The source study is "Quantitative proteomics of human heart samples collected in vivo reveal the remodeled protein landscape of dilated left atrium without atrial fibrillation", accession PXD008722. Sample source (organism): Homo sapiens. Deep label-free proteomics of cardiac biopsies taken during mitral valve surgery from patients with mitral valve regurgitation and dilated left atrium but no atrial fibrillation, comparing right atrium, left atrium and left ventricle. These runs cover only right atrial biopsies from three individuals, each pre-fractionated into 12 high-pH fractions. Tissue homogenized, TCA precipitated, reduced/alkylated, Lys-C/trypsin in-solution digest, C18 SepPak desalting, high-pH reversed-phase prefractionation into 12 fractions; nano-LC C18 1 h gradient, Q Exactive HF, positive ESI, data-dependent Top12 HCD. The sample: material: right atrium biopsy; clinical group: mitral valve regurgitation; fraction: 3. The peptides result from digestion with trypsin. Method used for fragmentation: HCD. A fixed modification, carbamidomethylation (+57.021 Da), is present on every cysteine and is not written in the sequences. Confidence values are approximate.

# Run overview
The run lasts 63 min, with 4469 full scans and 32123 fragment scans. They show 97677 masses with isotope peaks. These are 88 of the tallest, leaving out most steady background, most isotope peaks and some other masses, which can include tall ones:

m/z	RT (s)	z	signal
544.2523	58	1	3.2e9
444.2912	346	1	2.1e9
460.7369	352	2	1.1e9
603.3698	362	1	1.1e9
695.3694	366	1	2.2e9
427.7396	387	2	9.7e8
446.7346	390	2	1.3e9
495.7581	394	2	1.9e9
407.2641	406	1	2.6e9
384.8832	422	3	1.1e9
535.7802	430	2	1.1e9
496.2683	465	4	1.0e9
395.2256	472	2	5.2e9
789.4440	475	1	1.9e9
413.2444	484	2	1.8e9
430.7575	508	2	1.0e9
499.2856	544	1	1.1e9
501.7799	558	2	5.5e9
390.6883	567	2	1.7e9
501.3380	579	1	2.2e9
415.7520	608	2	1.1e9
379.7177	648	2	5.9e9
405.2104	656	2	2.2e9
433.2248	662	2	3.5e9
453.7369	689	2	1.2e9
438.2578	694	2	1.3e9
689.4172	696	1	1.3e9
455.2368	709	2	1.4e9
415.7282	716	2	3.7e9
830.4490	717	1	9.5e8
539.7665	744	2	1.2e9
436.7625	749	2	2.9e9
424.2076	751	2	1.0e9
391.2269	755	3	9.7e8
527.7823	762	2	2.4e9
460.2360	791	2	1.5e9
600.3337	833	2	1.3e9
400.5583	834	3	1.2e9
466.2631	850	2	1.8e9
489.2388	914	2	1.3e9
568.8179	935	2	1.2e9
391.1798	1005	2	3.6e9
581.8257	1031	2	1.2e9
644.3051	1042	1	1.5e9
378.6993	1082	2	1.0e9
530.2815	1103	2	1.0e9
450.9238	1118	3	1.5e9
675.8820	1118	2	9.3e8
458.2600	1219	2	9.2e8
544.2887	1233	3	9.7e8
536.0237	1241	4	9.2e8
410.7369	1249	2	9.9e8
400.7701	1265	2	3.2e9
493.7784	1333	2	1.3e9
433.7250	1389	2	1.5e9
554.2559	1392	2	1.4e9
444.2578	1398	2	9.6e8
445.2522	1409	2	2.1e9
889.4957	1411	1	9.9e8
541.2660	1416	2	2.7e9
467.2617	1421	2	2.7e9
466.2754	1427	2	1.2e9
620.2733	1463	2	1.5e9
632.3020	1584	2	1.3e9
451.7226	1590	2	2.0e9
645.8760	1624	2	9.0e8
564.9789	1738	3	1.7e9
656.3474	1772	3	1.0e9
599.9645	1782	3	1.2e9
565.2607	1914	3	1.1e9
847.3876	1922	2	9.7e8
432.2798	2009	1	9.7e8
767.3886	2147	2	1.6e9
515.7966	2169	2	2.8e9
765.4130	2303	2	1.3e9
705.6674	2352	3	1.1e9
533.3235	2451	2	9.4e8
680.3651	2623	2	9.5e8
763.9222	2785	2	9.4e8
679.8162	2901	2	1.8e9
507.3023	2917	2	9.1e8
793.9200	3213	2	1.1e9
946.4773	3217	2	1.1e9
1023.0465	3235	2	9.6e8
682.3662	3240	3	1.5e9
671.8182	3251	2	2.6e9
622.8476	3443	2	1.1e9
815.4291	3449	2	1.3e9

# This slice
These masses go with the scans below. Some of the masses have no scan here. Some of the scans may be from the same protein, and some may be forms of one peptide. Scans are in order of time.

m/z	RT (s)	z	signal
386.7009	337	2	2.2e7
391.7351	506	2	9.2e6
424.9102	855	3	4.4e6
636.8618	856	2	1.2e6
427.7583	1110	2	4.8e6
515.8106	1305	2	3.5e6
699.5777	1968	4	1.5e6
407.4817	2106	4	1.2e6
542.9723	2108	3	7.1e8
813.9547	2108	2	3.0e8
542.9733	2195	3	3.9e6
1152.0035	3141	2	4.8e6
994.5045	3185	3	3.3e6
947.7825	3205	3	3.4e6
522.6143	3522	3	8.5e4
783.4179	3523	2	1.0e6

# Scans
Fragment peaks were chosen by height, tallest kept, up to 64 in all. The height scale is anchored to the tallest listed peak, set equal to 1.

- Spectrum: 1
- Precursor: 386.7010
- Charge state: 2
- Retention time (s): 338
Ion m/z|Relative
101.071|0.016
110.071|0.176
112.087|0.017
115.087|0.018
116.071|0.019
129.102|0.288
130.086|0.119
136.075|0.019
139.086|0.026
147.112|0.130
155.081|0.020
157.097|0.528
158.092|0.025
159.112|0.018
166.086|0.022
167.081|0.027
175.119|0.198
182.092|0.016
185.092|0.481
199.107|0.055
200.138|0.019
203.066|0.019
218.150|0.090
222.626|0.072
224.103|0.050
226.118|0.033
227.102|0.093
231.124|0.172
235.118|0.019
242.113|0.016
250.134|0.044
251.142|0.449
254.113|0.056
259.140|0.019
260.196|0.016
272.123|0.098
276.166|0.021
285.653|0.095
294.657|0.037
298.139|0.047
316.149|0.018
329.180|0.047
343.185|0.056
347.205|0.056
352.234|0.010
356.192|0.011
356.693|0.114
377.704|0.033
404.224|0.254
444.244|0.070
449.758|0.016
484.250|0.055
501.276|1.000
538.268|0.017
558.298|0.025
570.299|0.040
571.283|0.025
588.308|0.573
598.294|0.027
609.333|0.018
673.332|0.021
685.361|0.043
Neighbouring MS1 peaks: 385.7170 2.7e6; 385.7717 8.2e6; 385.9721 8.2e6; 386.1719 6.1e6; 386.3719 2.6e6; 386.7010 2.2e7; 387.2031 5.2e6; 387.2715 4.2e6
Candidates:
1) SPSPGATR, 0.99
Protein: Striated muscle preferentially expressed protein kinase (SPEG, Q15772)
Fragment assignments:
112.087 immonium R-NH3
155.081 internal PG
157.097 a2+
158.092 y1-NH3+
167.081 b2-H2O+
175.119 y1+
185.092 b2+
224.103 internal SPG-H2O
226.118 internal PGA
242.113 internal SPG
251.142 y5++
254.113 b3-H2O+
259.140 y2-NH3+
272.123 b3+
276.166 y2+
285.653 y6-H2O++
294.657 y6++
343.185 y7++
347.205 y3+
404.224 y4+
484.250 y5-NH3+
501.276 y5+
570.299 y6-H2O+
571.283 y6-NH3+
588.308 y6+
685.361 y7+

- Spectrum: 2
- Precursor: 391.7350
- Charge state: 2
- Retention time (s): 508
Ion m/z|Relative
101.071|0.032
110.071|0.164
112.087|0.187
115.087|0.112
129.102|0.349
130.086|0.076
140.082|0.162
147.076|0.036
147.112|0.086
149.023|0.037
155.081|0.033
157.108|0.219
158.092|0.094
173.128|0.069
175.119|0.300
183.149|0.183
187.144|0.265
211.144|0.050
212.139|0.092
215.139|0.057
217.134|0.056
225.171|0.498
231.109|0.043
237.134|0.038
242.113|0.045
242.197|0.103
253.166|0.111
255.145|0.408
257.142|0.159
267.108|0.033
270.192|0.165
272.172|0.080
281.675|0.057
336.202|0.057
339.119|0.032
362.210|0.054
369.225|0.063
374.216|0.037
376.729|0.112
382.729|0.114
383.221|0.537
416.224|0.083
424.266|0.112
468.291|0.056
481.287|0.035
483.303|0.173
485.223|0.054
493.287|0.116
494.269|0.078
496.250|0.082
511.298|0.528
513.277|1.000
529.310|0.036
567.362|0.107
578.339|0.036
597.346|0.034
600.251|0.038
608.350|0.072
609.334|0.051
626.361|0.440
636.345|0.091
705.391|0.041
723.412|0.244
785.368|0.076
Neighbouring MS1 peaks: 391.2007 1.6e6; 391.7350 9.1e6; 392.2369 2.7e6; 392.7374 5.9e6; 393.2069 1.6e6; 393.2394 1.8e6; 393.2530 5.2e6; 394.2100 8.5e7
Candidates:
1) RLPGSPR, 0.99
Protein: Striated muscle preferentially expressed protein kinase (SPEG, Q15772)
Fragment assignments:
112.087 immonium R-NH3
155.081 internal PG
157.108 y1-H2O+
158.092 y1-NH3+
175.119 y1+
183.149 internal LP-CO
211.144 internal LP
242.113 internal PGS
242.197 a2+
253.166 b2-NH3+
255.145 y2-NH3+
257.142 y5++
270.192 b2+
272.172 y2+
382.729 parent-H2O++
383.221 parent-NH3++
416.224 y4+
424.266 b4+
483.303 a5+
493.287 b5-H2O+
494.269 b5-NH3+
496.250 y5-NH3+
511.298 b5+
513.277 y5+
608.350 b6+
609.334 y6-NH3+
626.361 y6+

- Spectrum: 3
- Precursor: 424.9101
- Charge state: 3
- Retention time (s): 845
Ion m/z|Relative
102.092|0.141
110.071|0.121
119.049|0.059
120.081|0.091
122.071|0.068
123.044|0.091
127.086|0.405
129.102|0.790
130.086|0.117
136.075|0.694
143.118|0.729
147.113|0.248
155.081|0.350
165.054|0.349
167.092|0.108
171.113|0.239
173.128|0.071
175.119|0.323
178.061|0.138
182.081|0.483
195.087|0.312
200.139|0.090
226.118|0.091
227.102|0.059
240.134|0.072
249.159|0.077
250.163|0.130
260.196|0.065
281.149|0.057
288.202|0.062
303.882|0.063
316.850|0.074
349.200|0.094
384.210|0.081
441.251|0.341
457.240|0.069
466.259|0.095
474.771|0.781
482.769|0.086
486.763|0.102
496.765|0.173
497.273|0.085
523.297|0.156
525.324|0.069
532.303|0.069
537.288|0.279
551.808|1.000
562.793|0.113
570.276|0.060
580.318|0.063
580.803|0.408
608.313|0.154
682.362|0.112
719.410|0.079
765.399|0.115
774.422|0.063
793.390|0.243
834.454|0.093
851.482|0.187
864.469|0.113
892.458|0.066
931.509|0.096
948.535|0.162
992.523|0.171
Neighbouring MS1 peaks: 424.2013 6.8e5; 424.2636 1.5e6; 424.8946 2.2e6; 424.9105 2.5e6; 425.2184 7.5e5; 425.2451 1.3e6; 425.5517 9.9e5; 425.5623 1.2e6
Candidates:
1) AVGPPPQTPPRR, 0.99
Protein: Striated muscle preferentially expressed protein kinase (SPEG, Q15772)
Fragment assignments:
143.118 a2+
171.113 b2+
175.119 y1+
200.139 a3+
349.200 y9+++
466.259 y8-NH3++
474.771 y8++
523.297 y9++
525.324 y4+
551.808 y10++
834.454 y7-NH3+
851.482 y7+
931.509 y8-NH3+
948.535 y8+

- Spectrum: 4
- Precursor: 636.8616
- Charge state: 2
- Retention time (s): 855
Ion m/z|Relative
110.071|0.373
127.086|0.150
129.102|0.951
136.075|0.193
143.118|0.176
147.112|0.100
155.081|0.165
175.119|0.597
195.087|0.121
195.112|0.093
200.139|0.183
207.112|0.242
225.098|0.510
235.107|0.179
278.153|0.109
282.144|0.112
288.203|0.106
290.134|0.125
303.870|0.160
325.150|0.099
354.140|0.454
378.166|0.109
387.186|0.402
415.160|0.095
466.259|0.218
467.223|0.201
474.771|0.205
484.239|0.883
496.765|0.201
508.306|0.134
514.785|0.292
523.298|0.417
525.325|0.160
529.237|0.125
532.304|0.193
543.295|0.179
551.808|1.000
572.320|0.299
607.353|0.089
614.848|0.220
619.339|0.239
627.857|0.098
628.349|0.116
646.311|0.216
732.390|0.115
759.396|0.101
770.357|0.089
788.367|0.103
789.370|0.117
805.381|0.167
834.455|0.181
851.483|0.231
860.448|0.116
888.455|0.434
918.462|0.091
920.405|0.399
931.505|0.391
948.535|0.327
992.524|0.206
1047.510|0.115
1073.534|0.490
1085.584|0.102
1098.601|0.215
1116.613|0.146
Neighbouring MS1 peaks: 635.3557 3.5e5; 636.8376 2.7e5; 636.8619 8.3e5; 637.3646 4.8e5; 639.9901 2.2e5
Same neutral mass as scan 3, in a different charge state and at about the same time. Recurring here: scan 3's y1+, y4+, y7+, y8+, y8++, y9++ and y10++.
Candidates:
1) AVGPPPQTPPRR, 0.99
Protein: Striated muscle preferentially expressed protein kinase (SPEG, Q15772)
Fragment assignments:
143.118 a2+
175.119 y1+
200.139 a3+
466.259 y8-NH3++
474.771 y8++
514.785 y9-NH3++
523.298 y9++
525.325 y4+
543.295 y10-NH3++
551.808 y10++
627.857 parent-H2O++
628.349 parent-NH3++
834.455 y7-NH3+
851.483 y7+
931.505 y8-NH3+
948.535 y8+
1085.584 y10-NH3+
1098.601 b11+

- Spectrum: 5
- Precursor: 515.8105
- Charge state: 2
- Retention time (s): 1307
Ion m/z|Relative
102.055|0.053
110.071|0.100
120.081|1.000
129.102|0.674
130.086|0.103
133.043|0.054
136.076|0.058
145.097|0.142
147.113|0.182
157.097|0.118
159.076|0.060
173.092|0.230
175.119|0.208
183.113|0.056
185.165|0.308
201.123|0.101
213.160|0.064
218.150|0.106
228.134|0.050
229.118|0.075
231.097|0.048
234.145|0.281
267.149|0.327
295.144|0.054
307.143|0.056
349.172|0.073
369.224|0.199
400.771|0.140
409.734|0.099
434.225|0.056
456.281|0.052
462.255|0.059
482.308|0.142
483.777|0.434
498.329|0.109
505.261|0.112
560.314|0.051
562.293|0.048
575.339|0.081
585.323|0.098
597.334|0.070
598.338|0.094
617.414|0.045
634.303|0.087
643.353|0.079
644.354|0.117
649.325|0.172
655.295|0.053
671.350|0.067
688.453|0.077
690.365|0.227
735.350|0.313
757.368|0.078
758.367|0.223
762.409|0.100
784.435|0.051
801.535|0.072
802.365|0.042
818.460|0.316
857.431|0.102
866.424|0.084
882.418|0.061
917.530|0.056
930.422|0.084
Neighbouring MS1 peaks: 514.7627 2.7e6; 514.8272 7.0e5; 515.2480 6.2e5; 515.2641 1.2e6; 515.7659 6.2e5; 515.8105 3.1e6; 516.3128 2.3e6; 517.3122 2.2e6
Candidates:
1) LVKDIIDSK, 0.99
Protein: AN1-type zinc finger protein 1 (ZFAND1, Q8TCF1)
Fragment assignments:
129.102 y1-H2O+
130.086 y1-NH3+
147.113 y1+
185.165 a2+
213.160 b2+
234.145 y2+
349.172 y3+
409.734 y7++
456.281 b4+
462.255 y4+
575.339 y5+
690.365 y6+
818.460 y7+
917.530 y8+
Probable co-eluting peptide: TAVCDIPPR/2 at m/z 514.76, with b2+ 173.092, y1+ 175.119, y3+ 369.224, y4+ 482.308, y5+ 597.334, y6+ 757.368

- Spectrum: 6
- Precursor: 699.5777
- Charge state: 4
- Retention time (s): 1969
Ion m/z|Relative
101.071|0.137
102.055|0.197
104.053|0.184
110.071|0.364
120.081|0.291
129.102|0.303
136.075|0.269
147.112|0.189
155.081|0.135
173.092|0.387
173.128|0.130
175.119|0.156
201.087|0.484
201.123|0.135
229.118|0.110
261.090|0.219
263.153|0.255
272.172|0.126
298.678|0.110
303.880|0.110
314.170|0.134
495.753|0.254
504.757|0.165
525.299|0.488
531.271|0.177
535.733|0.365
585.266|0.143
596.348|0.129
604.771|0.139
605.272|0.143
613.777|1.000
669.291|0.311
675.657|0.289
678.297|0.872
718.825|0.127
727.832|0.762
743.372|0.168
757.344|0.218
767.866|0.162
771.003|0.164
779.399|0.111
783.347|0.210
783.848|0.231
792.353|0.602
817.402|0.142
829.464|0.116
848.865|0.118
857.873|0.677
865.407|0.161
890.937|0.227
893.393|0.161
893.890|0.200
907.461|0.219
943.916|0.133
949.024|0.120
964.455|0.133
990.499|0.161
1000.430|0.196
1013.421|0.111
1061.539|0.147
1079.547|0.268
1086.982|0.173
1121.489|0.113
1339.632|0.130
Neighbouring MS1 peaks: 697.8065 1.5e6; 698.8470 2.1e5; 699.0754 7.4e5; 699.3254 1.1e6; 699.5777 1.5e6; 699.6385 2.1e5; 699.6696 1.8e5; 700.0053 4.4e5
Candidates:
1) AELAVHSAQTAMEVEGVGEDEDHRGR selected as M+2, 0.99
Protein: Striated muscle preferentially expressed protein kinase (SPEG, Q15772)
Fragment assignments:
101.071 immonium Q
102.055 immonium E
104.053 immonium M
110.071 immonium H
173.092 a2+
175.119 y1+
201.087 b2+
201.123 internal EV-CO
229.118 internal EV
261.090 internal ME
263.153 y4++
314.170 b3+
495.753 b10-H2O++
504.757 b10++
525.299 y4+
531.271 b11-H2O++
535.733 y9++
585.266 y10++
604.771 y11-H2O++
605.272 y11-H2O++ M+1
613.777 y11++
669.291 y12-H2O++
678.297 y12++
718.825 y13-H2O++
727.832 y13++
779.399 b8+
783.347 y14-H2O++
783.848 y14-NH3++
792.353 y14++
848.865 y15-H2O++
857.873 y15++
893.393 y16++
893.890 y16++ M+1
907.461 b9+
943.916 y17++
990.499 b10-H2O+
1061.539 b11-H2O+
1079.547 b11+
1086.982 y20++
1339.632 b13+

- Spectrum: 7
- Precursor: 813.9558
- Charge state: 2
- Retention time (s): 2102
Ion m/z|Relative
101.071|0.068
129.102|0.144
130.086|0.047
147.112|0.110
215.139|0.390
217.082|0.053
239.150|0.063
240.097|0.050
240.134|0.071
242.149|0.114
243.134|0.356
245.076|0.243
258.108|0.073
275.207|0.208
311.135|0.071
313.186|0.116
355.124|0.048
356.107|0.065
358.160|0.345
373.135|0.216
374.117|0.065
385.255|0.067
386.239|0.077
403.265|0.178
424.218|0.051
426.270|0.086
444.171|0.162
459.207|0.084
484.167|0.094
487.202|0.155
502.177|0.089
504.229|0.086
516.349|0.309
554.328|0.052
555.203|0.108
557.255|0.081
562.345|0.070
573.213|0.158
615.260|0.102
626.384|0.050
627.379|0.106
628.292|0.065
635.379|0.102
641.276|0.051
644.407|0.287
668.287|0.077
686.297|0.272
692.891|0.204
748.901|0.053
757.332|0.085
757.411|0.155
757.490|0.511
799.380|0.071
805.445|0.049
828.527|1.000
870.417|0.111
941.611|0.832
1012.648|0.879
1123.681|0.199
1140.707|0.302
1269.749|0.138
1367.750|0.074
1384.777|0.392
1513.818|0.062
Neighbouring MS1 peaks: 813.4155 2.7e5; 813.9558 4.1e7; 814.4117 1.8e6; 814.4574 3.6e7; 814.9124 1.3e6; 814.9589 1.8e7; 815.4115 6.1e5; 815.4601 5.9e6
Candidates:
1) IEDEQALAIQLQKK, 0.99
Protein: Myosin-4 (MYH4, Q9Y623)
Fragment assignments:
101.071 immonium Q
129.102 y1-H2O+
130.086 y1-NH3+
147.112 y1+
215.139 a2+
217.082 internal ED-CO
240.097 internal EQ-H2O
242.149 internal IQ
243.134 b2+
245.076 internal ED
258.108 internal EQ
275.207 y2+
313.186 internal QAL
355.124 internal DEQ-H2O
356.107 internal EDE-H2O
358.160 b3+
373.135 internal DEQ
374.117 internal EDE
385.255 y3-H2O+
386.239 y3-NH3+
403.265 y3+
426.270 internal LAIQ
444.171 internal DEQA
459.207 a4+
487.202 b4+
502.177 internal EDEQ
516.349 y4+
562.345 y10-NH3++
615.260 b5+
627.379 y5-NH3+
635.379 y11++
644.407 y5+
668.287 b6-H2O+
686.297 b6+
692.891 y12++
748.901 y13-NH3++
757.411 y13++
757.490 y6+
799.380 b7+
805.445 parent-NH3++
828.527 y7+
870.417 b8+
941.611 y8+
1012.648 y9+
1123.681 y10-NH3+
1140.707 y10+
1269.749 y11+
1367.750 y12-NH3+
1384.777 y12+
1513.818 y13+

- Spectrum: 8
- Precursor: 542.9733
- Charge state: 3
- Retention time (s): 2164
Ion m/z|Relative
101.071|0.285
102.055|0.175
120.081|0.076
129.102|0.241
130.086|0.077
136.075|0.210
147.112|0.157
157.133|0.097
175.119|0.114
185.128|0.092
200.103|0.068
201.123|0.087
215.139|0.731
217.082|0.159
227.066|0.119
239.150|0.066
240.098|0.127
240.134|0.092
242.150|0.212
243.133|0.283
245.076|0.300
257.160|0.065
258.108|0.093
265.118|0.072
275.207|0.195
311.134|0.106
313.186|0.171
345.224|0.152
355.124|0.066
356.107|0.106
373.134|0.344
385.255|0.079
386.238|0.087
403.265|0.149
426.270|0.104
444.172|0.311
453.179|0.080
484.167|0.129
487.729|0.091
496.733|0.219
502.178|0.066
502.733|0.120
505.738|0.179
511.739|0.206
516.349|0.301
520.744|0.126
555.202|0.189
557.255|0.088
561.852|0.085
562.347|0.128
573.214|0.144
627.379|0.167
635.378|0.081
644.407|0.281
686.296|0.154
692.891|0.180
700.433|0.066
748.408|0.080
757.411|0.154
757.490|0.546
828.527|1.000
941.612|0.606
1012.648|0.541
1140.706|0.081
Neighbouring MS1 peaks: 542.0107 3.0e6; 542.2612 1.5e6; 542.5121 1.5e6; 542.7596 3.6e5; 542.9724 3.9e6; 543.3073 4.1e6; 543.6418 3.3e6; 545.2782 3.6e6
The same neutral mass as scan 7, in a different charge state. Shared peaks include that scan's y6+, y7+, y8+, y9+, y10+, y11++, y12++ and y13++.
Candidates:
1) IEDEQALAIQLQKK, 0.99
Protein: Myosin-4 (MYH4, Q9Y623)
Fragment assignments:
101.071 immonium Q
102.055 immonium E
129.102 y1-H2O+
130.086 y1-NH3+
147.112 y1+
157.133 internal AL-CO
185.128 internal AL
200.103 internal QA
215.139 a2+
217.082 internal ED-CO
227.066 internal ED-H2O
240.098 internal EQ-H2O
242.150 internal IQ
243.133 b2+
245.076 internal ED
257.160 internal QK
258.108 internal EQ
275.207 y2+
313.186 internal QAL
355.124 internal DEQ-H2O
373.134 internal DEQ
385.255 y3-H2O+
386.238 y3-NH3+
403.265 y3+
426.270 internal LAIQ
444.172 internal DEQA
502.178 internal EDEQ
516.349 y4+
562.347 y10-NH3++
627.379 y5-NH3+
635.378 y11++
644.407 y5+
686.296 b6+
692.891 y12++
748.408 y13-H2O++
757.411 y13++
757.490 y6+
828.527 y7+
941.612 y8+
1012.648 y9+
1140.706 y10+

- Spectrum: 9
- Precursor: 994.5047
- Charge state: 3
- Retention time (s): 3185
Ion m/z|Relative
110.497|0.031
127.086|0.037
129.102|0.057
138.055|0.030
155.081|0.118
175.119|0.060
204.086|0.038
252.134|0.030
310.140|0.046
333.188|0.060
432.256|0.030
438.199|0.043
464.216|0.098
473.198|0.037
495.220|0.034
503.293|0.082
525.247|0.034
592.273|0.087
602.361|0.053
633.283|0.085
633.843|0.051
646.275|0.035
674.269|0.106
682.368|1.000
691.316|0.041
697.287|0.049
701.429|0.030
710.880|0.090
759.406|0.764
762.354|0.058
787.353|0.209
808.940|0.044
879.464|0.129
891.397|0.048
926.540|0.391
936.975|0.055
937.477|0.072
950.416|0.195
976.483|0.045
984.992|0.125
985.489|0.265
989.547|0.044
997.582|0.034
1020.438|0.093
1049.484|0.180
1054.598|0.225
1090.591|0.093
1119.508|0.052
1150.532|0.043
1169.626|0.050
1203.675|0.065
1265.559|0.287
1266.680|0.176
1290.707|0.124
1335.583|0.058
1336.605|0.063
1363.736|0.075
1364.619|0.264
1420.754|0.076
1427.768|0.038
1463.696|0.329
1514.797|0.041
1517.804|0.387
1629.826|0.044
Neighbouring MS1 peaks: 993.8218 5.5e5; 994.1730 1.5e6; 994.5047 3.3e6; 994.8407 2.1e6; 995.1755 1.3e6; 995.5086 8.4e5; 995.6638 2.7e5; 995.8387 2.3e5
Candidates:
1) AACYAHLYVTDVVPGPPDGAPQVVAVTGR selected as M+1, 0.99
Protein: Striated muscle preferentially expressed protein kinase (SPEG, Q15772)
Fragment assignments:
127.086 internal PG-CO
155.081 internal PG
175.119 y1+
252.134 internal PGP
310.140 internal PPD
333.188 y3+
432.256 y4+
438.199 internal PPDGA
464.216 internal PGPPD
503.293 y5+
525.247 b9++
602.361 y6+
633.283 b11++
633.843 y13++
646.275 a6+
674.269 b6+
682.368 y14++
701.429 y7+
710.880 y15++
759.406 y16++
787.353 b7+
808.940 y17++
926.540 y9+
950.416 b8+
997.582 y10+
1049.484 b9+
1054.598 y11+
1150.532 b10+
1169.626 y12+
1265.559 b11+
1266.680 y13+
1363.736 y14+
1364.619 b12+
1420.754 y15+
1463.696 b13+
1517.804 y16+

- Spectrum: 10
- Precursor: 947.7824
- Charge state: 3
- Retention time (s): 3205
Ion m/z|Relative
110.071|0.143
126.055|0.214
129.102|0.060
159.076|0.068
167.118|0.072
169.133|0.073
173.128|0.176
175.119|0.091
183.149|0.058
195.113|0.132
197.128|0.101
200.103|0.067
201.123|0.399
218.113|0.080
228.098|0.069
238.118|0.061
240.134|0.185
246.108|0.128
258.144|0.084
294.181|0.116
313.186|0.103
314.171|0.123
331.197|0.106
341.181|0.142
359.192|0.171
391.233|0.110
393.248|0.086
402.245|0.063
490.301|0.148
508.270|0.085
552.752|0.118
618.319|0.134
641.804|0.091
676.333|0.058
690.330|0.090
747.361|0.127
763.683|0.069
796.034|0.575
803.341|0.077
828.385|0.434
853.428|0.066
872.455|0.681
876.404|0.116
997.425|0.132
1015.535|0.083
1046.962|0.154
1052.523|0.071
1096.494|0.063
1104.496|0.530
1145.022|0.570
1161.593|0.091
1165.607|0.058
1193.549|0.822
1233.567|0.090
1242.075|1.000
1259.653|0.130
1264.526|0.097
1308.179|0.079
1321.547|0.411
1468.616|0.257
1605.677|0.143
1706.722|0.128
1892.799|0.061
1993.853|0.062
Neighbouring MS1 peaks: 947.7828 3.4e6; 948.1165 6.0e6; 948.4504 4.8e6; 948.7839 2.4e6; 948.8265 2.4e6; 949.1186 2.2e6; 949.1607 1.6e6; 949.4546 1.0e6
Candidates:
1) ISGTPPPVVTWTHFGCPMEESENLR, 0.99
Protein: Striated muscle preferentially expressed protein kinase (SPEG, Q15772)
Fragment assignments:
110.071 immonium H
159.076 internal GT
167.118 internal PP-CO
169.133 internal PV-CO
173.128 a2+
175.119 y1+
195.113 internal PP
197.128 internal PV
201.123 b2+
228.098 internal SGT-H2O
240.134 b3-H2O+
246.108 internal SGT
258.144 b3+
294.181 internal PPV
331.197 a4+
341.181 b4-H2O+
359.192 b4+
391.233 internal PPPV
393.248 internal PPVV
402.245 y3+
490.301 internal PPPVV
552.752 y9++
618.319 y5+
747.361 y6+
803.341 y13++
876.404 y7+
997.425 y16++
1046.962 y17++
1096.494 y18++
1104.496 y9+
1145.022 y19++
1193.549 y20++
1233.567 y21-NH3++
1242.075 y21++
1264.526 y10+
1321.547 y11+
1468.616 y12+
1605.677 y13+
1706.722 y14+
1892.799 y15+
1993.853 y16+

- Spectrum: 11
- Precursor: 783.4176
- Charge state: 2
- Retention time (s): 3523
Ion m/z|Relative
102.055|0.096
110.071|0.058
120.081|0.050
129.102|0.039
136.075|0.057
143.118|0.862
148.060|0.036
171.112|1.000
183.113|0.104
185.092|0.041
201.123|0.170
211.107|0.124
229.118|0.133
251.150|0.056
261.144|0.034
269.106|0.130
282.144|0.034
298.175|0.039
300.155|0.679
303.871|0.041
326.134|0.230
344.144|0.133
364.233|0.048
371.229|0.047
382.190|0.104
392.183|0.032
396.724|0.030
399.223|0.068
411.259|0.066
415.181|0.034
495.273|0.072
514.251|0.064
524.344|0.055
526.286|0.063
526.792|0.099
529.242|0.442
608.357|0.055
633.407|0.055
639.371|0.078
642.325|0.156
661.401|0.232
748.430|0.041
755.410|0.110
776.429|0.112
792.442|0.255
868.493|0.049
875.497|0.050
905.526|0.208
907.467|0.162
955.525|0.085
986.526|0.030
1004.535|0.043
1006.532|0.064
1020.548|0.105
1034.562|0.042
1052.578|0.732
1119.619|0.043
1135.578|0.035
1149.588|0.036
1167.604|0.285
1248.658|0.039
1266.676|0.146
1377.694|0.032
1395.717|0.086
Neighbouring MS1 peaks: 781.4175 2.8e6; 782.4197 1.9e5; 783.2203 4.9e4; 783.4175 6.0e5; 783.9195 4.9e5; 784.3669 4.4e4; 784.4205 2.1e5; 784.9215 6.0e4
Candidates:
1) AVEVDPSLLLHMLE, 0.99
Protein: Death domain-containing protein CRADD (CRADD, P78560)
Fragment assignments:
102.055 immonium E
110.071 immonium H
143.118 a2+
148.060 y1+
171.112 b2+
183.113 internal SL-H2O
185.092 internal PS
201.123 internal SL
211.107 internal VE-H2O
229.118 internal VE
251.150 internal LH
261.144 y2+
269.106 internal HM
282.144 b3-H2O+
298.175 internal PSL
300.155 b3+
326.134 internal EVD-H2O
344.144 internal EVD
364.233 internal LLH
371.229 a4+
382.190 internal LHM
392.183 y3+
399.223 b4+
411.259 internal PSLL
495.273 internal LLHM
514.251 b5+
524.344 internal PSLLL
526.792 y9++
529.242 y4+
642.325 y5+
661.401 internal PSLLLH
755.410 y6+
868.493 y7+
955.525 y8+
1034.562 y9-H2O+
1052.578 y9+
1149.588 y10-H2O+
1167.604 y10+
1248.658 y11-H2O+
1266.676 y11+
1377.694 y12-H2O+
1395.717 y12+

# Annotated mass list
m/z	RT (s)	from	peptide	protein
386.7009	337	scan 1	SPSPGATR	SPEG
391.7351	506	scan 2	RLPGSPR	SPEG
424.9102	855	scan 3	AVGPPPQTPPRR	SPEG
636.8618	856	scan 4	AVGPPPQTPPRR	SPEG
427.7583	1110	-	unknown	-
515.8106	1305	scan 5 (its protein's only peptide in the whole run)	LVKDIIDSK	ZFAND1 (rests on one peptide)
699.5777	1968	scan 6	AELAVHSAQTAMEVEGVGEDEDHRGR selected as M+2	SPEG
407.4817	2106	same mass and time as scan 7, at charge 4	IEDEQALAIQLQKK	MYH4
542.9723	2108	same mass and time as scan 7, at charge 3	IEDEQALAIQLQKK	MYH4
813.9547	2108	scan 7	IEDEQALAIQLQKK	MYH4
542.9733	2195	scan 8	IEDEQALAIQLQKK	MYH4
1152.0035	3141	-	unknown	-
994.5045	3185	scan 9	AACYAHLYVTDVVPGPPDGAPQVVAVTGR selected as M+1	SPEG
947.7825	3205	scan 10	ISGTPPPVVTWTHFGCPMEESENLR	SPEG
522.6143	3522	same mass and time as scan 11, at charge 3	AVEVDPSLLLHMLE	CRADD
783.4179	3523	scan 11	AVEVDPSLLLHMLE	CRADD

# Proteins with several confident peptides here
- Scans 1, 2, 3, 4, 6, 9 and 10: 6 peptides of Striated muscle preferentially expressed protein kinase (SPEG, Q15772). These scans cover residues 207-213, 1087-1111, 1269-1297, 1570-1595, 2045-2052 and 2837-2848 of its 3267 residues.